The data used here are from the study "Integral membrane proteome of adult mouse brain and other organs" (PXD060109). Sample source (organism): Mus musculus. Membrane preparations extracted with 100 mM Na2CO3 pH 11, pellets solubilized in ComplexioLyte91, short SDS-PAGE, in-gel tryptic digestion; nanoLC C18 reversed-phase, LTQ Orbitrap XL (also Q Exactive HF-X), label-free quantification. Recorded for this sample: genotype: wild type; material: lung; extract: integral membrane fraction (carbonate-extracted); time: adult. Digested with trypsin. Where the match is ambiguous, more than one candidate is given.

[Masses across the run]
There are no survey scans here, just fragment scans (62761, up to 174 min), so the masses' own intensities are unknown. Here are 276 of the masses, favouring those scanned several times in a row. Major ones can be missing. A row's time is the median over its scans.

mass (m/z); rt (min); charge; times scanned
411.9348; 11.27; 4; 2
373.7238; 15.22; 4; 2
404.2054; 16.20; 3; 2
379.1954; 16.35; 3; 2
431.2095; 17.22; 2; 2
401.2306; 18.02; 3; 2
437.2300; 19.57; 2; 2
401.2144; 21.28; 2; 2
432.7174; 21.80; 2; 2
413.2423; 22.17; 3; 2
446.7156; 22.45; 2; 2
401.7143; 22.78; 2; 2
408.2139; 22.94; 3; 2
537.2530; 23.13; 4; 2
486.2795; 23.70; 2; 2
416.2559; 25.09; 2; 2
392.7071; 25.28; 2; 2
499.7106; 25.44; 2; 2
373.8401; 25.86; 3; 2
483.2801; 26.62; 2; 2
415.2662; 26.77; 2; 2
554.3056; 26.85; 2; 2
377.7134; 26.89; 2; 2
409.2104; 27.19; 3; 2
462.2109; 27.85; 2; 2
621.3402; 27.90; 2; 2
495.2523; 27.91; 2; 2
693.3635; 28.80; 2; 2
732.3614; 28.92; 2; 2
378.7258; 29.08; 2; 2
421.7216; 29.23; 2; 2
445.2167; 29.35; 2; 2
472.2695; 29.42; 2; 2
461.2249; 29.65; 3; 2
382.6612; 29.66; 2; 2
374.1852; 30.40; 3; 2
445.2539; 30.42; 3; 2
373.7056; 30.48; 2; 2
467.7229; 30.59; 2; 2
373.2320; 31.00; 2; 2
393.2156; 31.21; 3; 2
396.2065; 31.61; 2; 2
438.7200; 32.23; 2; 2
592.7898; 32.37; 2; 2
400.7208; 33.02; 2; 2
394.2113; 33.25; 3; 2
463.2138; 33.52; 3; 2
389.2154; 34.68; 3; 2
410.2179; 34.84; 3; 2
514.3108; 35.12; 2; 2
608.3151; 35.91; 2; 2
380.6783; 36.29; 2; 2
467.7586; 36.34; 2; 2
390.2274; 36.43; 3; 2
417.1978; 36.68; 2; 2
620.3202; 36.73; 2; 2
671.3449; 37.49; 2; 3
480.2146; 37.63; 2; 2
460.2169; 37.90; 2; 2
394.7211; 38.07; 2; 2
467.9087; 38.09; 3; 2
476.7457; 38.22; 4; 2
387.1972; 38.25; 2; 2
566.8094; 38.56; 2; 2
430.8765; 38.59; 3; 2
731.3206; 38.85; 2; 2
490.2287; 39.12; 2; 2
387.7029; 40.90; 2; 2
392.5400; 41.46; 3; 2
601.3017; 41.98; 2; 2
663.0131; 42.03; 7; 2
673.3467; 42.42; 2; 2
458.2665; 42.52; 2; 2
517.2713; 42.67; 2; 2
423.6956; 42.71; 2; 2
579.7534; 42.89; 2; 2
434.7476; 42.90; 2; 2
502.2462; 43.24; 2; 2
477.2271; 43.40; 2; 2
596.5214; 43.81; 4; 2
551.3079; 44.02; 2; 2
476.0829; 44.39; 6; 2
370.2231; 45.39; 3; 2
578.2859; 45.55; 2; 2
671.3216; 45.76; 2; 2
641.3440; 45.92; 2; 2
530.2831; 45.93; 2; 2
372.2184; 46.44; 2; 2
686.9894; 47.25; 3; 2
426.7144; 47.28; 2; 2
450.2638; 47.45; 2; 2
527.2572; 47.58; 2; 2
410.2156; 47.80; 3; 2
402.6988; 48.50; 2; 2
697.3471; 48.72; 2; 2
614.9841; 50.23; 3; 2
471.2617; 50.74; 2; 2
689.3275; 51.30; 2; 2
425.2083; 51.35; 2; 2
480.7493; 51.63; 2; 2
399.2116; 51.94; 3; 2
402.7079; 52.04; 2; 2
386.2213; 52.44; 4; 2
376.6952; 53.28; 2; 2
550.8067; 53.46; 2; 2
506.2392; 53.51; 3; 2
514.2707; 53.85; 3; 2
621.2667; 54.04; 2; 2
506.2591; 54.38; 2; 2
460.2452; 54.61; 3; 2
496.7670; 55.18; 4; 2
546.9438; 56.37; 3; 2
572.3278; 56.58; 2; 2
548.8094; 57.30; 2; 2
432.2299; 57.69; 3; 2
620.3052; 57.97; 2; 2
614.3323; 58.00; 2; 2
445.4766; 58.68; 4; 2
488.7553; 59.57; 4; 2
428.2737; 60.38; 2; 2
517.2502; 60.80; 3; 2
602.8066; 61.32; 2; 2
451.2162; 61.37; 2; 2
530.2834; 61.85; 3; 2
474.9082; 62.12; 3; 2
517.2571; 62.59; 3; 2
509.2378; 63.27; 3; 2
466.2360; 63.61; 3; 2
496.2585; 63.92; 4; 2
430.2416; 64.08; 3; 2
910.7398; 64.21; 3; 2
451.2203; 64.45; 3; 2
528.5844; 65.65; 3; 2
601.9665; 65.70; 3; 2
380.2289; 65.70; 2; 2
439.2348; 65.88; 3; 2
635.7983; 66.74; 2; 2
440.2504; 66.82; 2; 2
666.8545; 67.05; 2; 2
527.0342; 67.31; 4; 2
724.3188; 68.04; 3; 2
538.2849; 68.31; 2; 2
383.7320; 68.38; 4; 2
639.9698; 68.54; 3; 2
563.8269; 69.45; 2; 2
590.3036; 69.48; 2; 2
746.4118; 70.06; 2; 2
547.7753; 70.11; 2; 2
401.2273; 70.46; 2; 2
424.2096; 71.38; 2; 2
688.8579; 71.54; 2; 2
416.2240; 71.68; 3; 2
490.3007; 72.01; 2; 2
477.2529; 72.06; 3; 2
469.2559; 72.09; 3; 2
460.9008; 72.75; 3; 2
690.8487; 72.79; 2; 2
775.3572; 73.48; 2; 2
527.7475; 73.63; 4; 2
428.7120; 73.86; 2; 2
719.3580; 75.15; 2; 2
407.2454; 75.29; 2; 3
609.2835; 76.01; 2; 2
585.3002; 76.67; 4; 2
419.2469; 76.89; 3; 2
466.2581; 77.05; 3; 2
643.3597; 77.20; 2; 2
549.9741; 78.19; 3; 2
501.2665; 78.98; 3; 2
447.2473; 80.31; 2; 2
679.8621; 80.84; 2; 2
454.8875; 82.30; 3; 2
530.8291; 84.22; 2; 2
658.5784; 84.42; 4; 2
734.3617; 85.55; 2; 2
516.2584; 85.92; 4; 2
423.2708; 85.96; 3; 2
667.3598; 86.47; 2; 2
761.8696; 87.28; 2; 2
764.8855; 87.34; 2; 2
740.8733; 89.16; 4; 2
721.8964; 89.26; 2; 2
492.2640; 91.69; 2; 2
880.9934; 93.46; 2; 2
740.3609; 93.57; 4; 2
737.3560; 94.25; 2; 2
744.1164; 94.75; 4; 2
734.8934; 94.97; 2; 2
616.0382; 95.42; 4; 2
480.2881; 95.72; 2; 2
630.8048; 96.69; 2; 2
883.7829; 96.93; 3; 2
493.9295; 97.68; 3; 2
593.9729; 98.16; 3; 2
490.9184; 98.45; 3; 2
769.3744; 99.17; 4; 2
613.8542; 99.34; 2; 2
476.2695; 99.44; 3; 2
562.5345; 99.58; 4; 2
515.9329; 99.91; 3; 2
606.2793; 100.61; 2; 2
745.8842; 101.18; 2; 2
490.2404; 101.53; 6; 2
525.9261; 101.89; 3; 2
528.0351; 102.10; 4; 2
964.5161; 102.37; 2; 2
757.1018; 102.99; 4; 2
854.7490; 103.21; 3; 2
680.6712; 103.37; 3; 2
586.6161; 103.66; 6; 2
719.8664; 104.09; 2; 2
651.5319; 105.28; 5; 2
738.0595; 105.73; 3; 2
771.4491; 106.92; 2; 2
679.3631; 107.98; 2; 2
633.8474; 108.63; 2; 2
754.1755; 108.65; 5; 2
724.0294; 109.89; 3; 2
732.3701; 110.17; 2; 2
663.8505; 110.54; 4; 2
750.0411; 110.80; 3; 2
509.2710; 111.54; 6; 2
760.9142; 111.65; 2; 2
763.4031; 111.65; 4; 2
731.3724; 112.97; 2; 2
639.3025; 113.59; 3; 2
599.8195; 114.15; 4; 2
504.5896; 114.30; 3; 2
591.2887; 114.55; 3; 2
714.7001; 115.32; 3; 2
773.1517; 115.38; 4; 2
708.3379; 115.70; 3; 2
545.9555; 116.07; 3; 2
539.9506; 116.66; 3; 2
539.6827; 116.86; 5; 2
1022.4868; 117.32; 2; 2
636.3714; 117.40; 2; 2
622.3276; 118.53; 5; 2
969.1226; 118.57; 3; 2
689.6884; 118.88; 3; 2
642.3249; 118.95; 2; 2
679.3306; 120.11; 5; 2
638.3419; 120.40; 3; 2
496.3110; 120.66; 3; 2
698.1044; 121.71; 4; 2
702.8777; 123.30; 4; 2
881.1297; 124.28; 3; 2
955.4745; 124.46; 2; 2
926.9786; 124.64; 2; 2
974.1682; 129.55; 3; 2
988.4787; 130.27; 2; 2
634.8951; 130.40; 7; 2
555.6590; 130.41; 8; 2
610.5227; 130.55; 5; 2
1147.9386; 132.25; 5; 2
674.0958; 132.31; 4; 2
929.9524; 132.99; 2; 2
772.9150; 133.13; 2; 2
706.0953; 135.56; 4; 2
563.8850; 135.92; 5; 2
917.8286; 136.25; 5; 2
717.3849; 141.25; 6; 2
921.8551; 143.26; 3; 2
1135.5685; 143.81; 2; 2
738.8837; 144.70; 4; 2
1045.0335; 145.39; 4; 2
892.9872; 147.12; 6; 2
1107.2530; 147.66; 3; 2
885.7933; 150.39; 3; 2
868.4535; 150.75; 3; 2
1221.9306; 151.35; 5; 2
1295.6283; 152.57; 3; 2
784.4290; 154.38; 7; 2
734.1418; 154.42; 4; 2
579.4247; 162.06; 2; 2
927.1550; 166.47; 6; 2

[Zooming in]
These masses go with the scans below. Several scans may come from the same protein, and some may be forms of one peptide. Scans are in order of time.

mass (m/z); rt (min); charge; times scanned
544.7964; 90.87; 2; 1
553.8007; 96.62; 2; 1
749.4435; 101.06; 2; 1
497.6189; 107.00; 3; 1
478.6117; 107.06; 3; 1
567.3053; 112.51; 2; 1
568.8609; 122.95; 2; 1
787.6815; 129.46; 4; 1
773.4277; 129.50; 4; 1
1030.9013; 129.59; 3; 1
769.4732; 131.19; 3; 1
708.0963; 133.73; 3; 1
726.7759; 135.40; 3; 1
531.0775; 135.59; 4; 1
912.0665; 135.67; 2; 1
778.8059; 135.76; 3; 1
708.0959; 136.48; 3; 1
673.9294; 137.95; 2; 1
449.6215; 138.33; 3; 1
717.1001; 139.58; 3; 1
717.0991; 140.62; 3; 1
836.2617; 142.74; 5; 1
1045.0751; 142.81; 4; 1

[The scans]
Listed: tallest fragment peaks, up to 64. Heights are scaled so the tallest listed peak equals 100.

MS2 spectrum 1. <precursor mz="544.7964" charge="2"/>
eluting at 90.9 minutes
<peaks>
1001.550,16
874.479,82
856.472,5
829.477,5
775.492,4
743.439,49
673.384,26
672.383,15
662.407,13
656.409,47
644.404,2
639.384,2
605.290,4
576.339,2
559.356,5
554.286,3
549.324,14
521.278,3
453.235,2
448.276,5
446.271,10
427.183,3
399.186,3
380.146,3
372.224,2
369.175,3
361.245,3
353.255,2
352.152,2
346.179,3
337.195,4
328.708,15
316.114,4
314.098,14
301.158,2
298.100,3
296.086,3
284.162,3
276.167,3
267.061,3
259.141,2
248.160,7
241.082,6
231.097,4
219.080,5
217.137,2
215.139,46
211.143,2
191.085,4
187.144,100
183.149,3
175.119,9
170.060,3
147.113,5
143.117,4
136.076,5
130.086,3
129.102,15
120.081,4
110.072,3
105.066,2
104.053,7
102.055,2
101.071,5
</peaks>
Likeliest peptide: SQ[Ammonia-loss]DLLTSLTK [speculative, 35%]
Protein: Cytochrome P450 2F2 (Cyp2f2, P33267), if the peptide is right
Interpreted peaks: y9 1001.55 | y1-H2O 129.10 | b3 314.10 | y5 549.32 | y6 662.41 | y2 248.16 | y4 448.28 | y1 147.11 | y7 775.49 | y1-NH3 130.09 | b3-H2O 296.09 | y3 361.25 | b4 427.18 | a4 399.19

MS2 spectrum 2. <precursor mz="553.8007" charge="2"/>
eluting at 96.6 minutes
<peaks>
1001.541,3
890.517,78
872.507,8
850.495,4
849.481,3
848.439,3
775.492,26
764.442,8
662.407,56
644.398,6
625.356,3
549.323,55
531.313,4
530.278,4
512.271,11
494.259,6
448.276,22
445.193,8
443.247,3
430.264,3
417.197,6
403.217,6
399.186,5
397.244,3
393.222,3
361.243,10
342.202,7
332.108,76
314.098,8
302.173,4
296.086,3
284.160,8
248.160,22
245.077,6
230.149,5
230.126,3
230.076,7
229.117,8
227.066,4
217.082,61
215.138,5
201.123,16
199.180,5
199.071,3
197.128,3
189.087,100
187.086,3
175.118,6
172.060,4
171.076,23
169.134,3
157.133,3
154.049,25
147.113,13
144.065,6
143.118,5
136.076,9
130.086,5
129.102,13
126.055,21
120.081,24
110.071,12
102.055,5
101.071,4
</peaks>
Likeliest peptide: SQ[Deamidated]DLLTSLTK [firm, 98%]
Protein: Cytochrome P450 2F2 (Cyp2f2, P33267)
Interpreted peaks: a2 189.09 | y8 890.52 | b3 332.11 | b2 217.08 | y6 662.41 | y5 549.32 | y7 775.49 | y2 248.16 | y4 448.28 | int SL 201.12 | y1 147.11 | y1-H2O 129.10 | y3 361.24 | b4 445.19 | b3-H2O 314.10 | int DL 229.12 | y8-H2O 872.51 | int LTS-H2O 284.16 | int DLL 342.20 | a4 417.20 | int Q[Deamidated]D 245.08 | y6-H2O 644.40 | int TSLT 403.22 | y2-H2O 230.15 | y1-NH3 130.09 | int LT 215.14 | y5-H2O 531.31 | int LTS 302.17 | y4-H2O 430.26 | b2-H2O 199.07 | int DLLT 443.25 | y9-H2O 1001.54 | int LT-H2O 197.13

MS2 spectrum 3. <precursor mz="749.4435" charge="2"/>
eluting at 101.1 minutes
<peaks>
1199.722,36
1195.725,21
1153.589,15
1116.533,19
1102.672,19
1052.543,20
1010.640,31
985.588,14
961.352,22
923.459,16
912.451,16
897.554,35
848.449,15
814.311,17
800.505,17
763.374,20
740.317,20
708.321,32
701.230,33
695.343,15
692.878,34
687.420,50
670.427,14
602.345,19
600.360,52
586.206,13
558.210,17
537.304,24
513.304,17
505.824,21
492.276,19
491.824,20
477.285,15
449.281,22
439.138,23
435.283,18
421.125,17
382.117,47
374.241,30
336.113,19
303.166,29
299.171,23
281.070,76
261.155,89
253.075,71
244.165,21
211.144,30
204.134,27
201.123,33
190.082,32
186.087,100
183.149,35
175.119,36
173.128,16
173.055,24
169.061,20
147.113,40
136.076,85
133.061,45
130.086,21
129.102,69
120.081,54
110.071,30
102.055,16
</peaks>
Likeliest peptide: GQLPPGPKPLPILGN [firm, 99%]
Protein: Cytochrome P450 2F2 (Cyp2f2, P33267)
Interpreted peaks: b2 186.09 | y12(2+) 600.36 | y1 133.06 | y12 1199.72 | y2 190.08 | y3 303.17 | y2-NH3 173.06 | b3 299.17 | b12 1195.73 | b2-NH3 169.06 | y11 1102.67 | y5 513.30 | int PPGPK 477.29 | b10 985.59

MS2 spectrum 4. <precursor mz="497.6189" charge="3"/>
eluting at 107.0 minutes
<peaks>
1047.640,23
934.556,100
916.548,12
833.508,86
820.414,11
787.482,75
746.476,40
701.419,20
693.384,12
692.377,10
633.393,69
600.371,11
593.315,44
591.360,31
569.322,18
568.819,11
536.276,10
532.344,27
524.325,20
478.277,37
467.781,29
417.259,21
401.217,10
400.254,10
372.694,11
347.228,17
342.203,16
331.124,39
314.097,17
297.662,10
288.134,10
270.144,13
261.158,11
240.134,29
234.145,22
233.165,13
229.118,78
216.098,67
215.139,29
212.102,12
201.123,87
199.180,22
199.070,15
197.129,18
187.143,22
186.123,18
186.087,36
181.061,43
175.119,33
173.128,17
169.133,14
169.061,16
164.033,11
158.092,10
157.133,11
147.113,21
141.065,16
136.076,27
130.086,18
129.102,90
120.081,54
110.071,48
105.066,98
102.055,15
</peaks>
Likeliest peptide: SQDLLTSLTK[Carbamidomethyl]LSK [good, 90%]
Protein: Cytochrome P450 2F2 (Cyp2f2, P33267)
Interpreted peaks: y8 934.56 | y1-H2O 129.10 | y7 833.51 | y5 633.39 | b2 216.10 | y6 746.48 | b3 331.12 | y8(2+) 467.78 | y4 532.34 | y9 1047.64 | y2 234.15 | y7(2+) 417.26 | y1 147.11 | y9(2+) 524.33 | y1-NH3 130.09 | b3-NH3 314.10 | y3 347.23 | int DLL 342.20 | b2-NH3 199.07 | y8-H2O 916.55 | int LTK[Carbamidomethyl] 400.25

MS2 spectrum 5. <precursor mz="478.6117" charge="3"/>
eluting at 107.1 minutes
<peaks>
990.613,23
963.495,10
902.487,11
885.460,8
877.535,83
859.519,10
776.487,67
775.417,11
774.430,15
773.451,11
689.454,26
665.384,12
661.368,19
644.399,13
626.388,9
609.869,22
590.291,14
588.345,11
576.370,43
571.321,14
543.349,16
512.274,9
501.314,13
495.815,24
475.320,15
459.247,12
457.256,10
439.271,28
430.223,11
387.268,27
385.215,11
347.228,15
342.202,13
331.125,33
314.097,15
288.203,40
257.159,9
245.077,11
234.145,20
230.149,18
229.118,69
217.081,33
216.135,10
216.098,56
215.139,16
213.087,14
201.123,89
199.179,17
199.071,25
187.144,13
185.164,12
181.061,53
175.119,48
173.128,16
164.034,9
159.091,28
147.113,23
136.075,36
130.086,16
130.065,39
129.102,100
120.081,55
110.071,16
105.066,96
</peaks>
Against scan 4, this peptide measures about 57.02 Da lighter. The peaks in common include scan 4's b2, b3, y1, y2 and y3. Moved by the same mass: scan 4's y4 to 475.32, y5 to 576.37, y6 to 689.45, y7 to 776.49, y8 to 877.54.
Likeliest peptide: SQDLLTSLTKLSK [firm, 99%]
Protein: Cytochrome P450 2F2 (Cyp2f2, P33267)
Interpreted peaks: y1-H2O 129.10 | y8 877.54 | y7 776.49 | b2 216.10 | y5 576.37 | b3 331.13 | y8(2+) 439.27 | y6 689.45 | b2-NH3 199.07 | y9(2+) 495.82 | y1 147.11 | y9 990.61 | y11(2+) 609.87 | y2 234.15 | y10-H2O(2+) 543.35 | y1-NH3 130.09 | y3 347.23 | y4 475.32 | b3-NH3 314.10 | int DLL 342.20 | y12-NH3(2+) 665.38 | y8-H2O 859.52 | y2-H2O 216.14
Further peaks fit a co-eluting peptide: DEGSKAFFKGAWSNVLR, 4+, precursor 478.75. Ions: y1 175.12 | b2 245.08 | y2 288.20 | y3 387.27 | y4 501.31 | y5 588.35 | y6 774.43 | y8 902.49

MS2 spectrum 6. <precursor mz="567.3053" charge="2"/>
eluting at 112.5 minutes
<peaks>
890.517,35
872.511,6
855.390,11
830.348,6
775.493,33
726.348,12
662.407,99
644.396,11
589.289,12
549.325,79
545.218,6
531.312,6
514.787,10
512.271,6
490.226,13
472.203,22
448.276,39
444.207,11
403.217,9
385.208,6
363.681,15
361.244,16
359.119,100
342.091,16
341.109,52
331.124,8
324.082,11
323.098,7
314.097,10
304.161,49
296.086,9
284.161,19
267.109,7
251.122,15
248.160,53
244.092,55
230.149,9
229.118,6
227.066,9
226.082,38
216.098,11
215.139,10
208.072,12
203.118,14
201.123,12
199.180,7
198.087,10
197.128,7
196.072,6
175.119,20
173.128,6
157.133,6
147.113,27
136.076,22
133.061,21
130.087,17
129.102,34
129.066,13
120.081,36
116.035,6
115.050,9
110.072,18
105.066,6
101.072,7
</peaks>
Relative to scan 2, the neutral mass is about 27.01 Da heavier. Recurring here: scan 2's y1, y2, y3, y4, y5, y6, y7 and y8. Moved by the same mass: that scan's b2 to 244.09, b3 to 359.12, b4 to 472.20.
Likeliest peptide: [Formyl]-SQDLLTSLTK [fair, 80%] / S[Formyl]QDLLTSLTK [speculative, 5%]
Positional isomers that this scan does not fully resolve.
Protein: Cytochrome P450 2F2 (Cyp2f2, P33267)
Interpreted peaks for the leading candidate: b3 359.12 | y6 662.41 | y5 549.33 | b2 244.09 | y2 248.16 | b3-H2O 341.11 | y4 448.28 | b2-H2O 226.08 | y8 890.52 | y1-H2O 129.10 | y7 775.49 | y1 147.11 | b4 472.20 | y1-NH3 130.09 | y3 361.24 | b3-NH3 342.09 | int SL 201.12 | a4 444.21 | y6-H2O 644.40 | a2 216.10 | int LT 215.14 | b2-NH3 227.07 | int TSLT 403.22 | y2-H2O 230.15 | a3 331.12 | imm Q 101.07 | int LT-H2O 197.13 | y8-H2O 872.51 | int DL 229.12 | b1 116.04 | int SL-CO 173.13 | y5-H2O 531.31

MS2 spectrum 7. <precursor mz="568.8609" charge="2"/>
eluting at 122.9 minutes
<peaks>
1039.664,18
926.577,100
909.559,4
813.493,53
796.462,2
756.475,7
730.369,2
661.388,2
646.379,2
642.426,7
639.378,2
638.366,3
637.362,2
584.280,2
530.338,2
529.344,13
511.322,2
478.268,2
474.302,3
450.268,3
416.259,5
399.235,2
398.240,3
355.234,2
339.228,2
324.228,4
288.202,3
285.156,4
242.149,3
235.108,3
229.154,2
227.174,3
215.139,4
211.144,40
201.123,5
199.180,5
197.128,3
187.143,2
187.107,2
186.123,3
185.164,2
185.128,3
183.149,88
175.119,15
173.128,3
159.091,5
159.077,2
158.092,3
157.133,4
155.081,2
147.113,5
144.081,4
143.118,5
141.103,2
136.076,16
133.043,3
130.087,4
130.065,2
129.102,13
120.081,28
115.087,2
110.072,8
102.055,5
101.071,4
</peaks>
Likeliest peptide: PILGNLLQLR [fair, 75%] / PLLGNLLQLR [speculative, 20%]
Leucine and isoleucine cannot be told apart here.
Protein: Cytochrome P450 2F2 (Cyp2f2, P33267) (or a close relative)
Interpreted peaks for the leading candidate: y8 926.58 | a2 183.15 | y7 813.49 | b2 211.14 | y9 1039.66 | y1 175.12 | y4 529.34 | y6 756.48 | y5 642.43 | y3 416.26 | int IL-CO 199.18 | imm Q 101.07 | b3 324.23 | y8-NH3 909.56 | int LGN 285.16 | int ILGN 398.24 | y2 288.20 | int LQ 242.15 | y1-NH3 158.09 | int IL 227.17 | y7-NH3 796.46 | b5-NH3 478.27 | y3-NH3 399.24 | int LLQ 355.23

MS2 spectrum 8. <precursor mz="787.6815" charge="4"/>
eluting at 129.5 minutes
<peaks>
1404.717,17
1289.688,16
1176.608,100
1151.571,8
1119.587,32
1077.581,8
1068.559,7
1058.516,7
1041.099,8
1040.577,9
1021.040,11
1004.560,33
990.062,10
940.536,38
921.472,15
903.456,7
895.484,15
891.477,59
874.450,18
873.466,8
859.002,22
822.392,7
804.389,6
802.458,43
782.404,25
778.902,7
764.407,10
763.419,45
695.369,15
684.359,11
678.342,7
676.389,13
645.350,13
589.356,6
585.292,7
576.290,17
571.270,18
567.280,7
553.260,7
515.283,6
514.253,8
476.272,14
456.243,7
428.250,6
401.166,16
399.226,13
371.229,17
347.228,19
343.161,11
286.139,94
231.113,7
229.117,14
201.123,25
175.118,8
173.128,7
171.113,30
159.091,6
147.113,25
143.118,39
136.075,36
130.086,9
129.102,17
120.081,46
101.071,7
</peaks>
Likeliest peptide: LSK[Carbamidomethyl]EYGSVFTVYLGSRPVIVLSGYQTVK [tentative, 55%] / LSKE[Carbamidomethyl]YGSVFTVYLGSRPVIVLSGYQTVK [speculative, 15%] / [Carbamidomethyl]-LSKEYGSVFTVYLGSRPVIVLSGYQTVK [speculative, 5%]
Positional isomers that this scan does not fully resolve.
Protein: Cytochrome P450 2F2 (Cyp2f2, P33267), if the peptide is right
Interpreted peaks for the leading candidate: imm F 120.08 | y15(2+) 802.46 | y17(2+) 940.54 | imm Y 136.08 | b2 201.12 | y7 782.40 | y1 147.11 | y16(2+) 859.00 | y3 347.23 | y1-H2O 129.10 | b10-H2O(2+) 576.29 | b8 921.47 | y8 895.48 | y6 695.37 | b18(2+) 1021.04 | y18(2+) 990.06 | y19(2+) 1040.58 | y1-NH3 130.09 | b19(2+) 1077.58 | b10-H2O 1151.57 | b5 678.34 | b8-H2O 903.46 | a2 173.13 | b7 822.39 | b10(2+) 585.29 | imm Q 101.07 | b19-H2O(2+) 1068.56 | b4 515.28 | b7-H2O 804.39

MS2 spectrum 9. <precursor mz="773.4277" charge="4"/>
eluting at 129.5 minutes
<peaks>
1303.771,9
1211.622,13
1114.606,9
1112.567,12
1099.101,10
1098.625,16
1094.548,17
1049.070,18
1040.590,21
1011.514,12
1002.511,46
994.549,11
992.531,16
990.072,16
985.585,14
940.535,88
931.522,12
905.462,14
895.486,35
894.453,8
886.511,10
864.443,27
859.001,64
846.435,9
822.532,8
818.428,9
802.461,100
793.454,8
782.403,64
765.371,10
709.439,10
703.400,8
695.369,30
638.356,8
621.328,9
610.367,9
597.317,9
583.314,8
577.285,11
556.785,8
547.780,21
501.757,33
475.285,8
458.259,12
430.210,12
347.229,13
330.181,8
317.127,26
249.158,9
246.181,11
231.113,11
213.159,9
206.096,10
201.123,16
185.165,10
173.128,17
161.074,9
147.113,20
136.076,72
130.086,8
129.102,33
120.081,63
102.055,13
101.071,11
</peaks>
Likeliest peptide: LSKEYGSVFTVYLGSRPVIVLSGYQTVK [firm, 99%]
Protein: Cytochrome P450 2F2 (Cyp2f2, P33267)
Interpreted peaks: y15(2+) 802.46 | y17(2+) 940.54 | imm Y 136.08 | y7 782.40 | y16(2+) 859.00 | imm F 120.08 | y8 895.49 | y1-H2O 129.10 | y6 695.37 | b8 864.44 | b10-H2O(2+) 547.78 | y19(2+) 1040.59 | y1 147.11 | b19(2+) 1049.07 | b10-H2O 1094.55 | a2 173.13 | y18(2+) 990.07 | b2 201.12 | b18(2+) 992.53 | b11 1211.62 | y3 347.23 | imm E 102.06 | b4 458.26 | y17-H2O(2+) 931.52 | b10 1112.57 | b9 1011.51 | y9 994.55 | imm Q 101.07 | y2 246.18 | b7 765.37 | int VI-CO 185.17 | b8-H2O 846.44 | b5 621.33 | b11-H2O(2+) 597.32 | y12 1303.77 | int VI 213.16 | y5 638.36 | b10(2+) 556.79 | y15-H2O(2+) 793.45 | y4 475.29 | y1-NH3 130.09

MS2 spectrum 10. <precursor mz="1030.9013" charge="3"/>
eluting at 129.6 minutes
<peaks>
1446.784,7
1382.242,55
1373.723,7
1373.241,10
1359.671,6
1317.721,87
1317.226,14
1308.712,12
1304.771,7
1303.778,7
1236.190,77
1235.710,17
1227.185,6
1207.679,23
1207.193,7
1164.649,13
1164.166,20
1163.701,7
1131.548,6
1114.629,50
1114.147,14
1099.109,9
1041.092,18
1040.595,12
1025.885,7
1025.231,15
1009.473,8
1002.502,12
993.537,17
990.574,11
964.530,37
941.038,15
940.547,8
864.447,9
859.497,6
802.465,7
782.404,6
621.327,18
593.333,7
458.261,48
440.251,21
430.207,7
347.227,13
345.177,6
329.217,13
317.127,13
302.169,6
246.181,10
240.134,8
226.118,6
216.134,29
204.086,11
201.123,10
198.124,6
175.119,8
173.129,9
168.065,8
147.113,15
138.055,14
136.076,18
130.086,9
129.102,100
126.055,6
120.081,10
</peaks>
Same neutral mass as scan 9, at another charge and at about the same time. Recurring here: scan 9's y1, y2, y3, y7, y12, y15(2+), y17(2+) and y19(2+).
Likeliest peptide: LSKEYGSVFTVYLGSRPVIVLSGYQTVK [firm, 99%]
Protein: Cytochrome P450 2F2 (Cyp2f2, P33267)
Interpreted peaks: y1-H2O 129.10 | b4 458.26 | b4-H2O 440.25 | y19(2+) 13C 1041.09 | imm Y 136.08 | b5 621.33 | y23(2+) 1235.71 | prec-NH3(3+) 1025.23 | y1 147.11 | y24(2+) 1317.23 | y20(2+) 1114.15 | b3 329.22 | y3 347.23 | y19(2+) 1040.60 | b24(2+) 1308.71 | y2 246.18 | y25-NH3(2+) 1373.24 | b2 201.12 | imm F 120.08 | a2 173.13 | y1-NH3 130.09 | b8 864.45 | y17(2+) 940.55 | y12 13C 1304.77 | a5 593.33 | y22(2+) 1207.19 | y12 1303.78 | y15(2+) 802.47 | y7 782.40 | b23(2+) 1227.19 | int SKE 345.18

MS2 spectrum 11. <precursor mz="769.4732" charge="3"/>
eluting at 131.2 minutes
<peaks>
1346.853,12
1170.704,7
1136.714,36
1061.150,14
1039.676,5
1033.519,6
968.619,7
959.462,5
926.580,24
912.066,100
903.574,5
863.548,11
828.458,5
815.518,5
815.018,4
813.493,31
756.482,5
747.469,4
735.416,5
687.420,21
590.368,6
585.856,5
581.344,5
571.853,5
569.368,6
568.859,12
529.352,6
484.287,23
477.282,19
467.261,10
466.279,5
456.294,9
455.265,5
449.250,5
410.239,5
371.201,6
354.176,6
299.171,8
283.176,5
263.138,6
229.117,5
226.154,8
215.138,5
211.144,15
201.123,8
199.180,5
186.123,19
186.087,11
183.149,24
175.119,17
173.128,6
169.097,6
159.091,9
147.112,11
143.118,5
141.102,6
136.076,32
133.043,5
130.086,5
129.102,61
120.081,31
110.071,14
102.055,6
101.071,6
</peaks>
Likeliest peptide: GKGQLPPGPKPLPILGNLLQLR [firm, 99%]
Protein: Cytochrome P450 2F2 (Cyp2f2, P33267)
Interpreted peaks: y17(2+) 912.07 | y10 1136.71 | y7 813.49 | int LP-CO 183.15 | y8 926.58 | b5 484.29 | int PPGPK 477.28 | b2 186.12 | y1 175.12 | int LP 211.14 | y20(2+) 1061.15 | y12 1346.85 | y10(2+) 568.86 | y16(2+) 863.55 | int GQ 186.09 | b5-NH3 467.26 | a5 456.29 | int GQL 299.17 | int PK 226.15 | y18(2+) 968.62 | b12 1170.70 | y4 529.35 | b2-NH3 169.10 | b4 371.20 | b4-NH3 354.18 | int PGPKPL 590.37 | imm Q 101.07 | b12(2+) 585.86 | b8 735.42 | b5-H2O 466.28 | y15(2+) 13C 815.52 | int GPK 283.18 | y6 756.48 | y9 1039.68 | b6 581.34 | b15(2+) 747.47 | y15(2+) 815.02

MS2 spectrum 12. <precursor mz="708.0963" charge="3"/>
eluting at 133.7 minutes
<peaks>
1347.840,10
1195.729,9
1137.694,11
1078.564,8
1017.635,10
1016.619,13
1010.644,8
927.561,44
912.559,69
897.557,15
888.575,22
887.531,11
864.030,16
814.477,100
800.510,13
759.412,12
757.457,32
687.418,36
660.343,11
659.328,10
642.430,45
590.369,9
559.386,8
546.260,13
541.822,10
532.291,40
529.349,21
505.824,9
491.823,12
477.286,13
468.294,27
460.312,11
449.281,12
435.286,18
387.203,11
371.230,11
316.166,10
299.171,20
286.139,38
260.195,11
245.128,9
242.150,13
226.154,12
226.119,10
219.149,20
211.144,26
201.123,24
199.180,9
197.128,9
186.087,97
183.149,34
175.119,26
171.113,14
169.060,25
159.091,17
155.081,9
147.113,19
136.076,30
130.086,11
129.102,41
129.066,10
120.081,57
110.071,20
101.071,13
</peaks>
Compared with scan 3, this peptide measures about 624.39 Da heavier. Recurring here: that scan's b2, b3 and b12. Shifted by that mass, divided by the ion's charge: scan 3's y1 to 757.46 (y6 here), y2 to 814.48 (y7 here), y3 to 927.56 (y8 here), y5 to 1137.69 (y10 here), y12(2+) to 912.56 (y17(2+) here).
Likeliest peptide: GQLPPGPKPLPILGN[Deamidated]LLQLR [firm, 99%]
Protein: Cytochrome P450 2F2 (Cyp2f2, P33267)
Interpreted peaks: y7 814.48 | b2 186.09 | y17(2+) 912.56 | y5 642.43 | y8 927.56 | b6-H2O 532.29 | int LGN[Deamidated] 286.14 | int LP-CO 183.15 | y6 757.46 | y1 175.12 | int LP 211.14 | b2-NH3 169.06 | y4 529.35 | b3 299.17 | y16(2+) 864.03 | int LG 171.11 | int QL 242.15 | imm Q 101.07 | int PK 226.15 | y10 1137.69 | y12 1347.84 | b11(2+) 541.82 | int PGPKPL 590.37 | b12 1195.73 | int PG 155.08

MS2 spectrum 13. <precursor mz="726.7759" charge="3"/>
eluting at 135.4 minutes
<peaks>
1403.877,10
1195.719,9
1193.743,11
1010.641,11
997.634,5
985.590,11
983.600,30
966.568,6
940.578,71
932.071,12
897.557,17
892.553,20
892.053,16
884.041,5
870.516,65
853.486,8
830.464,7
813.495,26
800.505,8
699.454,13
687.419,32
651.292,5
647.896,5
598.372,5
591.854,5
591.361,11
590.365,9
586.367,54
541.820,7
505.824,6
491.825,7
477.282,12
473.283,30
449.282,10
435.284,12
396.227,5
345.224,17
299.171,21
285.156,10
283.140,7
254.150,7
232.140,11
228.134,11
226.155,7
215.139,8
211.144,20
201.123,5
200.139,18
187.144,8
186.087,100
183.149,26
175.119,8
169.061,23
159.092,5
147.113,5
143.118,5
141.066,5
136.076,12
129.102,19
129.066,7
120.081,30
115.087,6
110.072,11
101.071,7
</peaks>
Likeliest peptide: no reliable match

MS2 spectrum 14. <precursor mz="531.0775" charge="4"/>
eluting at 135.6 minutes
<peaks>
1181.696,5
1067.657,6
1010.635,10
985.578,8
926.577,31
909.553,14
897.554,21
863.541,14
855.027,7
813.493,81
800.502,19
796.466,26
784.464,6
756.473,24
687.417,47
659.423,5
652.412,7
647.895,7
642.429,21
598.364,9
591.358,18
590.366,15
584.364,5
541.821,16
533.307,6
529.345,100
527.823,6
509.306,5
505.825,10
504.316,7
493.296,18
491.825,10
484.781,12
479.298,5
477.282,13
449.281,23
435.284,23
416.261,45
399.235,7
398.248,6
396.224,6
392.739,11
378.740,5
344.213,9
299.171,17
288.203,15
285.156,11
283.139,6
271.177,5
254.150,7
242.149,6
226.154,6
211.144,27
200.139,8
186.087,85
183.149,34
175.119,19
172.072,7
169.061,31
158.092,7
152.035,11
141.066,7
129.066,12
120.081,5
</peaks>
Compared with scan 12, the neutral mass is about 0.99 Da lighter. The peaks in common include scan 12's b2, b3, b11(2+), y1, y4 and y5. Shifted by that mass, divided by the ion's charge: scan 12's y6 to 756.47, y7 to 813.49, y8 to 926.58, y16(2+) to 863.54.
Likeliest peptide: GQLPPGPKPLPILGNLLQLR [firm, 99%]
Protein: Cytochrome P450 2F2 (Cyp2f2, P33267)
Interpreted peaks: y4 529.35 | b2 186.09 | y7 813.49 | y3 416.26 | int LP-CO 183.15 | b2-NH3 169.06 | y8 926.58 | int LP 211.14 | y7-NH3 796.47 | y6 756.47 | y5 642.43 | y1 175.12 | b10(2+) 493.30 | b3 299.17 | b11(2+) 541.82 | int PGPKPL 590.37 | y2 288.20 | y8-NH3 909.55 | y16(2+) 863.54 | int PPGPK 477.28 | b10-NH3(2+) 484.78 | int LGN 285.16 | b12(2+) 598.36 | b10 985.58 | y16-NH3(2+) 855.03 | a2 158.09 | y3-NH3 399.24 | int GN 172.07 | int QL 242.15 | b11-NH3(2+) 533.31 | int PK 226.15 | y3-H2O 398.25 | b4 396.22 | y6(2+) 378.74 | a3 271.18

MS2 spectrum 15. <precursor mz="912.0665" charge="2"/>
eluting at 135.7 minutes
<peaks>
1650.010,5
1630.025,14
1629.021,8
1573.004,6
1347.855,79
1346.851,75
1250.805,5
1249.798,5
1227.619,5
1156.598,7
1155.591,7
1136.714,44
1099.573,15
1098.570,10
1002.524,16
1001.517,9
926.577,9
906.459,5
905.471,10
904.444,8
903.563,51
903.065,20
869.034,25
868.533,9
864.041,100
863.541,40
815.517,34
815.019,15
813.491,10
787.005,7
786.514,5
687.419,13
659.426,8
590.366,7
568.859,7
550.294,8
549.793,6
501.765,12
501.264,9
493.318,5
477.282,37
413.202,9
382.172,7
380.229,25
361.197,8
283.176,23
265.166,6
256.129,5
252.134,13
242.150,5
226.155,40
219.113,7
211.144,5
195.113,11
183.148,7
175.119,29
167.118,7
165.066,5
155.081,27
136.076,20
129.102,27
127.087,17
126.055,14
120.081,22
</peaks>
Against scan 14, this peptide measures about 298.16 Da lighter. Shared peaks include scan 14's y1, y7, y8 and y16(2+). Moved by the same mass: scan 14's b10 to 687.42 (b7 here).
Likeliest peptide: PPGPKPLPILGNLLQLR [firm, 99%]
Protein: Cytochrome P450 2F2 (Cyp2f2, P33267)
Interpreted peaks: y12 13C 1347.86 | y12 1346.85 | y10 1136.71 | y16(2+) 863.54 | b5 477.28 | y1 175.12 | int PGPK 380.23 | int GPK 283.18 | prec-H2O(2+) 903.07 | y15(2+) 815.02 | y15 13C 1630.03 | b7 687.42 | b3 252.13 | b2 195.11 | y7 813.49 | y8 926.58 | y15 1629.02 | a7 659.43 | int PGPKPL 590.37 | y10(2+) 568.86 | a2 167.12 | y11 13C 1250.81 | y11 1249.80

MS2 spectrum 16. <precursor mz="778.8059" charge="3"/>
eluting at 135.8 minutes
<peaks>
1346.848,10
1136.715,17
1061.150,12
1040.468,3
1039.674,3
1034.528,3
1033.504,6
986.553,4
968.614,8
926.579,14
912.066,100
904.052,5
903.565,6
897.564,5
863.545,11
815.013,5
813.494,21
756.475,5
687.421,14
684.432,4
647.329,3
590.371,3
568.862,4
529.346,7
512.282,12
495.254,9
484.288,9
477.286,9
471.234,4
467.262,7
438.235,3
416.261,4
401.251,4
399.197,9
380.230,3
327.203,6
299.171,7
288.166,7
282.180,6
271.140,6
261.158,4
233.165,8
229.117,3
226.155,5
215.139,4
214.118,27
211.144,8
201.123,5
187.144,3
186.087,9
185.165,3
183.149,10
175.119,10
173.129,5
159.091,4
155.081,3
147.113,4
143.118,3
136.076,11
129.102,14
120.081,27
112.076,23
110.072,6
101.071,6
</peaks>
Compared with scan 11, the neutral mass is about 28.00 Da heavier. The peaks in common include scan 11's y10, y10(2+), y12, y15(2+), y16(2+), y17(2+), y18(2+) and y20(2+). Shifted by that mass: that scan's b2 to 214.12, b4 to 399.20, b5 to 512.28.
Likeliest peptide: GK[Formyl]GQLPPGPKPLPILGNLLQLR [tentative, 60%] / [Formyl]-GKGQLPPGPKPLPILGNLLQLR [speculative, 30%]
Positional isomers that this scan does not fully resolve.
Protein: Cytochrome P450 2F2 (Cyp2f2, P33267)
Interpreted peaks for the leading candidate: y17(2+) 912.07 | b2 214.12 | y7 813.49 | y10 1136.72 | y8 926.58 | y20(2+) 1061.15 | b5 512.28 | y16(2+) 863.55 | b3(2+) 136.08 | y1 175.12 | int LP-CO 183.15 | y12 1346.85 | int GQ 186.09 | a5 484.29 | b4 399.20 | b5-NH3 495.25 | int LP 211.14 | y18(2+) 968.61 | y4 529.35 | int GQL 299.17 | imm Q 101.07 | b3 271.14 | y6 756.48 | int PK 226.16 | y15(2+) 815.01 | y3 416.26 | y10(2+) 568.86 | int PGPK 380.23 | int PG 155.08

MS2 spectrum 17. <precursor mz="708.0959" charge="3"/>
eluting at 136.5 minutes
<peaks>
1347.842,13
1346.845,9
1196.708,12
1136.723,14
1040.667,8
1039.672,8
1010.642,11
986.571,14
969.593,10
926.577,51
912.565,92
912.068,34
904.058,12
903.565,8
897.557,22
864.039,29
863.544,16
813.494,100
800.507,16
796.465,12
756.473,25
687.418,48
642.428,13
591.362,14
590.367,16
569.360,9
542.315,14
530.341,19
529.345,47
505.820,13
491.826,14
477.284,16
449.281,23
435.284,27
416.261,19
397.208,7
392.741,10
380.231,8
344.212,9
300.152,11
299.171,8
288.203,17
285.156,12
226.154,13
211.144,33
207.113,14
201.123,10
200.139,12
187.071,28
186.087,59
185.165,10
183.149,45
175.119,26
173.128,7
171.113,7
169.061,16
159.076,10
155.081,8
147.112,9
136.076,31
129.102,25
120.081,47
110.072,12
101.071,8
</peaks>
Likeliest peptide: GQ[Deamidated]LPPGPKPLPILGNLLQLR [tentative, 40%]
Protein: Cytochrome P450 2F2 (Cyp2f2, P33267), if the peptide is right
Interpreted peaks: y7 813.49 | y8 926.58 | y4 529.35 | y17(2+) 912.07 | y16(2+) 13C 864.04 | b2 187.07 | y1 175.12 | y6 756.47 | y3 416.26 | y2 288.20 | y16(2+) 863.54 | int PPGPK 477.28 | int PGPKPL 590.37 | b2-H2O 169.06 | b11(2+) 542.32 | b10 986.57 | y10 1136.72 | y5 642.43 | y12 13C 1347.84 | y17-NH3(2+) 13C 904.06 | int LGN 285.16 | y7-NH3 796.47 | b12 1196.71 | b3 300.15 | a2 159.08 | y12 1346.85 | y9 13C 1040.67 | y17-NH3(2+) 903.57 | y9 1039.67 | int PGPK 380.23 | imm Q 101.07 | b4 397.21

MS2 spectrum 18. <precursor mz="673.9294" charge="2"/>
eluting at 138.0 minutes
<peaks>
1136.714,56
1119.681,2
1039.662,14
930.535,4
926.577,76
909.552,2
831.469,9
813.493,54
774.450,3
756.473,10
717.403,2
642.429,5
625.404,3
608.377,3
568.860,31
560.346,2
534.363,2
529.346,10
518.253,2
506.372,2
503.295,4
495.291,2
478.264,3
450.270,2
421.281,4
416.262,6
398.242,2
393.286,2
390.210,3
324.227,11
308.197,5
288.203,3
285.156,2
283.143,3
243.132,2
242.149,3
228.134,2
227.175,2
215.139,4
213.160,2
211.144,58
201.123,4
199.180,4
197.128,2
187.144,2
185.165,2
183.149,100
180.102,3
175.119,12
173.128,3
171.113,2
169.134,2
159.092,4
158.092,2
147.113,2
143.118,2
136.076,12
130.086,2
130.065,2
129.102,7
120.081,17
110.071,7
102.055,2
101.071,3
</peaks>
Compared with scan 15, this peptide measures about 476.27 Da lighter. Shared peaks include scan 15's y1, y7, y8, y10 and y10(2+). Moved by the same mass, divided by the ion's charge: scan 15's b7 to 211.14 (b2 here), y16(2+) to 625.40 (y11(2+) here).
Likeliest peptide: PLPILGNLLQLR [fair, 75%] / PLPLLGNLLQLR [speculative, 20%]
Leucine and isoleucine cannot be told apart here.
Protein: Cytochrome P450 2F2 (Cyp2f2, P33267) (or a close relative)
Interpreted peaks for the leading candidate: a2 183.15 | y8 926.58 | b2 211.14 | y10 1136.71 | y7 813.49 | y10(2+) 568.86 | y9 1039.66 | y1 175.12 | int LPI 324.23 | y4 529.35 | y6 756.47 | y3 416.26 | y5 642.43 | b3 308.20 | b4 421.28 | int IL-CO 199.18 | y2 288.20 | y11(2+) 625.40 | imm Q 101.07 | int LQ 242.15 | int PILGNL 608.38 | y1-NH3 158.09 | a4 393.29 | y8-NH3 909.55 | a5 506.37 | int IL 227.18 | int ILGN 398.24 | int NL 228.13 | int LGN 285.16 | int LG 171.11 | int PILGN 495.29 | int LG-CO 143.12 | y10-NH3 1119.68 | y10-NH3(2+) 560.35 | b5 534.36

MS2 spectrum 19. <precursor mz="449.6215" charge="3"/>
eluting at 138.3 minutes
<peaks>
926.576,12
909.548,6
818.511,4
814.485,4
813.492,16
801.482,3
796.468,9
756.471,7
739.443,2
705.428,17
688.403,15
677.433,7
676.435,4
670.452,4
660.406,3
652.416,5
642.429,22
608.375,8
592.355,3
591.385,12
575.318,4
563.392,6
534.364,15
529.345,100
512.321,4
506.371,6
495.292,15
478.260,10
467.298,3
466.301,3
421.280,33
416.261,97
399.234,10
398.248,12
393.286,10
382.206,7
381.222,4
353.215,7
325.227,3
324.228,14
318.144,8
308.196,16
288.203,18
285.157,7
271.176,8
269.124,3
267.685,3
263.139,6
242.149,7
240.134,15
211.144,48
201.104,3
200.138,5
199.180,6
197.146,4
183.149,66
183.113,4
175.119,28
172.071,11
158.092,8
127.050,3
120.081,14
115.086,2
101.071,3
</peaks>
Compared with scan 15, this peptide measures about 476.28 Da lighter. The peaks in common include scan 15's y1, y7 and y8. Shifted by that mass: that scan's b7 to 211.14 (b2 here).
Likeliest peptide: PLPILGNLLQLR [fair, 75%] / PLPLLGNLLQLR [speculative, 20%]
Leucine and isoleucine cannot be told apart here.
Protein: Cytochrome P450 2F2 (Cyp2f2, P33267) (or a close relative)
Interpreted peaks for the leading candidate: y4 529.35 | y3 416.26 | a2 183.15 | b2 211.14 | b4 421.28 | y1 175.12 | y5 642.43 | y2 288.20 | b7 705.43 | y7 813.49 | b3 308.20 | b7-NH3 688.40 | b5 534.36 | int PILGN 495.29 | int LPI 324.23 | y8 926.58 | b6 591.39 | y3-H2O 398.25 | int GN 172.07 | y3-NH3 399.23 | a4 393.29 | y7-NH3 796.47 | int PILGNL 608.38 | y2-NH3 271.18 | y1-NH3 158.09 | int LQ 242.15 | a7 677.43 | int LGN 285.16 | y6 756.47 | a5 506.37 | y8-NH3 909.55 | a6 563.39 | b8 818.51 | y4-NH3 512.32 | b8-NH3 801.48 | imm Q 101.07 | y6-NH3 739.44

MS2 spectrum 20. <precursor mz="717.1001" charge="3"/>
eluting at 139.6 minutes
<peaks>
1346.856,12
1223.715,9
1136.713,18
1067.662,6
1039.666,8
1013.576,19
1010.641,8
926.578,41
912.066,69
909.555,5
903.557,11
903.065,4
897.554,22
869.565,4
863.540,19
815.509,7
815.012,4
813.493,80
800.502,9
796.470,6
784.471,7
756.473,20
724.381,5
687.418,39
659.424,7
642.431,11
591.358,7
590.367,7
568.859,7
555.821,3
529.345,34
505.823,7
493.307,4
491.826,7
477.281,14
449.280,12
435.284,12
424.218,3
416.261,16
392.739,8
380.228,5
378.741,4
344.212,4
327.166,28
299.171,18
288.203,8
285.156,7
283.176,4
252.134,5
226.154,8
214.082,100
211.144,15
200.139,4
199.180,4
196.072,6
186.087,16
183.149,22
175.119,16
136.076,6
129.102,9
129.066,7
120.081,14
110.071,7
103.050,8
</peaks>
Relative to scan 14, this peptide measures about 28.00 Da heavier. The peaks in common include that scan's y3, y4, y5, y6, y6(2+), y7, y8 and y16(2+). Shifted by that mass, divided by the ion's charge: that scan's b2 to 214.08, b3 to 327.17, b4 to 424.22, b10 to 1013.58, b11(2+) to 555.82.
Likeliest peptide: [Formyl]-GQLPPGPKPLPILGNLLQLR [good, 85%]
Protein: Cytochrome P450 2F2 (Cyp2f2, P33267)
Interpreted peaks: b2 214.08 | y7 813.49 | y17(2+) 912.07 | y8 926.58 | y4 529.35 | b3 327.17 | int LP-CO 183.15 | y6 756.47 | y16(2+) 863.54 | b10 1013.58 | a3 299.17 | y10 1136.71 | a2 186.09 | y1 175.12 | y3 416.26 | int LP 211.14 | int PPGPK 477.28 | y12 1346.86 | y5 642.43 | y17-NH3(2+) 903.56 | b12 1223.72 | y9 1039.67 | y2 288.20 | int PK 226.15 | int LGN 285.16 | int PGPKPL 590.37 | y10(2+) 568.86 | y15(2+) 13C 815.51 | y7-NH3 796.47 | b2-H2O 196.07 | int PGPK 380.23 | int PPG 252.13 | y8-NH3 909.56 | int GPK 283.18 | y15(2+) 815.01 | y6(2+) 378.74 | b11(2+) 555.82 | b4 424.22

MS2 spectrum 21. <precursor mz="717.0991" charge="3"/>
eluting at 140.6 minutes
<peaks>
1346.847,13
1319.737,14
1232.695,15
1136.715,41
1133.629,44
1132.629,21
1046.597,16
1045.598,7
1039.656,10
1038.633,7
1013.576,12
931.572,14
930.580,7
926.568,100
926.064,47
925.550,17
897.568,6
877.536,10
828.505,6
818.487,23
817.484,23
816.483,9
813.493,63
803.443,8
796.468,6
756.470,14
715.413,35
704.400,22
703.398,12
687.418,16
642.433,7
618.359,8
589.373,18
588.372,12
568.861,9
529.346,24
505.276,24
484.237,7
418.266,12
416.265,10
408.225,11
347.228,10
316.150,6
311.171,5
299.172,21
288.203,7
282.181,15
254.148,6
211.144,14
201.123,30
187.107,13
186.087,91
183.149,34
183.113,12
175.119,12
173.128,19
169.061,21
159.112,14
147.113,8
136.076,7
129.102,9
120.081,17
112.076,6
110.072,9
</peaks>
The same precursor as scan 20. A modification may sit on another residue here, which would move the fragments between the two sites. The peaks in common include that scan's y5, y6, y7, y8, y9, y10, y10(2+) and y12.
Likeliest peptide: GQLPPGPK[Formyl]PLPILGNLLQLR [fair, 80%]
Protein: Cytochrome P450 2F2 (Cyp2f2, P33267), if the peptide is right
Interpreted peaks: y8 926.57 | b2 186.09 | y7 813.49 | y17(2+) 926.06 | y10 1136.72 | int LP-CO 183.15 | int PPGPK[Formyl] 505.28 | y4 529.35 | b3 299.17 | b2-NH3 169.06 | int LP 211.14 | y6 756.47 | y12 1346.85 | b10 1013.58 | y1 175.12 | int PGPK[Formyl] 408.23 | y3 416.27 | y16(2+) 877.54 | y9 1039.66 | y10(2+) 568.86 | int PGPK[Formyl]PL 618.36 | b8 803.44 | y5 642.43 | y2 288.20 | y7-NH3 796.47 | int PK[Formyl] 254.15 | int GPK[Formyl] 311.17

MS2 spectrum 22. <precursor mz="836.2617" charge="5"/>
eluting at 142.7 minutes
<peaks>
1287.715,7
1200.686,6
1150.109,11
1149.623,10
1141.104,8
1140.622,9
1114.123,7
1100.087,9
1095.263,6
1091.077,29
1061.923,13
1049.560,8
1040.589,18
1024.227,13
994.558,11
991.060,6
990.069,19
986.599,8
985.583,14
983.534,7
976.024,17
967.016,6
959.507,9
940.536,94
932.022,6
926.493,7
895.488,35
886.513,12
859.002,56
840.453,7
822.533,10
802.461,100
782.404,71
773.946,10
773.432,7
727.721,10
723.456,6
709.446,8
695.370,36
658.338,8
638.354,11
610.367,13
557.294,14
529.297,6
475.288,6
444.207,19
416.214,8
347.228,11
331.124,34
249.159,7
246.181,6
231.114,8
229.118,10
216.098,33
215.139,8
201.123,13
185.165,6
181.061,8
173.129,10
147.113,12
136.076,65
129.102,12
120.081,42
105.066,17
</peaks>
Compared with scan 10, this peptide measures about 1086.59 Da heavier. The peaks in common include that scan's y1, y2, y3, y7, y15(2+), y17(2+), y19(2+) and y20(2+). Moved by the same mass: that scan's b2 to 1287.72 (b12 here).
Likeliest peptide: SQDLLTSLTKLSKEYGSVFTVYLGSRPVIVLSGYQTVK [firm, 99%]
Protein: Cytochrome P450 2F2 (Cyp2f2, P33267)
Interpreted peaks: y15(2+) 802.46 | y17(2+) 940.54 | y7 782.40 | imm Y 136.08 | y16(2+) 859.00 | imm F 120.08 | y6 695.37 | y8 895.49 | b3 331.12 | b2 216.10 | b20-H2O(2+) 1091.08 | y18(2+) 990.07 | b4 444.21 | y19(2+) 1040.59 | b18(2+) 976.02 | b5 557.29 | b29(3+) 1061.92 | int SL 201.12 | b28(3+) 1024.23 | y1 147.11 | y1-H2O 129.10 | y5 638.35 | y9 994.56 | y3 347.23 | y14(2+) 773.95 | int SL-CO 173.13 | b21(2+) 1149.62 | int DL 229.12 | b20(2+) 1100.09 | b21-H2O(2+) 1140.62 | b9 959.51 | b19(2+) 1049.56 | b21-NH3(2+) 1141.10 | int LT 215.14 | a4 416.21 | b6 658.34 | b17(2+) 926.49 | b12 1287.72 | b8-H2O 840.45 | y20(2+) 1114.12 | y2 246.18 | b11 1200.69 | a5 529.30 | b18-H2O(2+) 967.02 | y4 475.29 | y17-NH3(2+) 932.02

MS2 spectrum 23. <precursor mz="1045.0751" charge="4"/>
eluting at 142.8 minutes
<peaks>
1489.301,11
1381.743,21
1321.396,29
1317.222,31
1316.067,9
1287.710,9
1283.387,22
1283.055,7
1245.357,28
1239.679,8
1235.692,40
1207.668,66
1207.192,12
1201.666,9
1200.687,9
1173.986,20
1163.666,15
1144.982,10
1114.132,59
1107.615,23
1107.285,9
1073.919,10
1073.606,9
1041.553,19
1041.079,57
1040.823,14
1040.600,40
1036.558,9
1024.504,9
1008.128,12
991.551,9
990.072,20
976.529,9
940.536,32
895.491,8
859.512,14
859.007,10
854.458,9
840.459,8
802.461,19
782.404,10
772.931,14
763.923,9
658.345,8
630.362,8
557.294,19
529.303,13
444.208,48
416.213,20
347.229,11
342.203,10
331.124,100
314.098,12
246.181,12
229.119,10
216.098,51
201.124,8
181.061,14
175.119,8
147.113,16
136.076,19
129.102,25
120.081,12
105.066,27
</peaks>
Same neutral mass as scan 22, at another charge and at about the same time. The peaks in common include that scan's y7, y8, y15(2+), y16(2+), y17(2+), y18(2+), y19(2+) and y20(2+).
Likeliest peptide: SQDLLTSLTKLSKEYGSVFTVYLGSRPVIVLSGYQTVK [firm, 99%]
Protein: Cytochrome P450 2F2 (Cyp2f2, P33267)
Interpreted peaks: b3 331.12 | y33(3+) 1207.67 | y20(2+) 1114.13 | prec-NH3(4+) 13C 1041.08 | b2 216.10 | b4 444.21 | y19(2+) 1040.60 | y23(2+) 1235.69 | y17(2+) 940.54 | y24(2+) 1317.22 | y36(3+) 1321.40 | y34(3+) 1245.36 | y1-H2O 129.10 | y30(3+) 13C 1107.62 | y35(3+) 13C 1283.39 | y25(2+) 1381.74 | a4 416.21 | y18(2+) 990.07 | y32(3+) 1173.99 | y15(2+) 802.46 | b5 557.29 | imm Y 136.08 | y1 147.11 | y21(2+) 1163.67 | prec-NH3(4+) 1040.82 | y16(2+) 13C 859.51 | b14(2+) 772.93 | imm F 120.08 | y22(2+) 1207.19 | b3-NH3 314.10 | y2 246.18 | y27(2+) 1489.30 | y3 347.23 | y7 782.40 | y16(2+) 859.01 | int DL 229.12 | int DLL 342.20 | y31(3+) 1144.98 | b11 1200.69 | y30(3+) 1107.29 | b15(2+) 854.46 | b12 1287.71 | b14-H2O(2+) 763.92 | y29(3+) 1073.61 | b8-H2O 840.46 | y8 895.49 | int SL 201.12 | b6 658.35 | y35(3+) 1283.06

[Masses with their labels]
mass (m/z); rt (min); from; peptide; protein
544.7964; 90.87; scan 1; SQ[Ammonia-loss]DLLTSLTK (only a guess); Cyp2f2, if the peptide is right
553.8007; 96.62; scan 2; SQ[Deamidated]DLLTSLTK; Cyp2f2
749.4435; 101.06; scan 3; GQLPPGPKPLPILGN; Cyp2f2
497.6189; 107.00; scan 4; SQDLLTSLTK[Carbamidomethyl]LSK; Cyp2f2
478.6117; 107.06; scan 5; SQDLLTSLTKLSK; Cyp2f2
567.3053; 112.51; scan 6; [Formyl]-SQDLLTSLTK (site uncertain); Cyp2f2
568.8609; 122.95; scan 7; PILGNLLQLR (I or L uncertain); Cyp2f2 (or a close relative)
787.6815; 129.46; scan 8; LSK[Carbamidomethyl]EYGSVFTVYLGSRPVIVLSGYQTVK (uncertain); Cyp2f2, if the peptide is right
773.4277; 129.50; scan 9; LSKEYGSVFTVYLGSRPVIVLSGYQTVK; Cyp2f2
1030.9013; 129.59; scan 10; LSKEYGSVFTVYLGSRPVIVLSGYQTVK; Cyp2f2
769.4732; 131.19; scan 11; GKGQLPPGPKPLPILGNLLQLR; Cyp2f2
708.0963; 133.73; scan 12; GQLPPGPKPLPILGN[Deamidated]LLQLR; Cyp2f2
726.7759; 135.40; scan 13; not assigned; -
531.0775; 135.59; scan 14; GQLPPGPKPLPILGNLLQLR; Cyp2f2
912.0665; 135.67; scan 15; PPGPKPLPILGNLLQLR; Cyp2f2
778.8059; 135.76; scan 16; GK[Formyl]GQLPPGPKPLPILGNLLQLR (site uncertain); Cyp2f2
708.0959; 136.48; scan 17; GQ[Deamidated]LPPGPKPLPILGNLLQLR (only a guess); Cyp2f2, if the peptide is right
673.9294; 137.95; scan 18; PLPILGNLLQLR (I or L uncertain); Cyp2f2 (or a close relative)
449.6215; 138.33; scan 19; PLPILGNLLQLR (I or L uncertain); Cyp2f2 (or a close relative)
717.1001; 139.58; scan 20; [Formyl]-GQLPPGPKPLPILGNLLQLR; Cyp2f2
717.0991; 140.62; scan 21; GQLPPGPK[Formyl]PLPILGNLLQLR (uncertain); Cyp2f2, if the peptide is right
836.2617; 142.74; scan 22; SQDLLTSLTKLSKEYGSVFTVYLGSRPVIVLSGYQTVK; Cyp2f2
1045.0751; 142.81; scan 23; SQDLLTSLTKLSKEYGSVFTVYLGSRPVIVLSGYQTVK; Cyp2f2

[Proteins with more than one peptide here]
- Scans 2, 3, 4, 5, 6, 7, 9, 10, 11, 12, 14, 15, 16, 18, 19, 20, 22 and 23: 10 peptides of Cytochrome P450 2F2 (Cyp2f2, P33267). These scans cover residues 26-85 of its 491 residues. 2 of the peptides could also come from a close relative. Scans 1, 8, 17 and 21 may belong here too.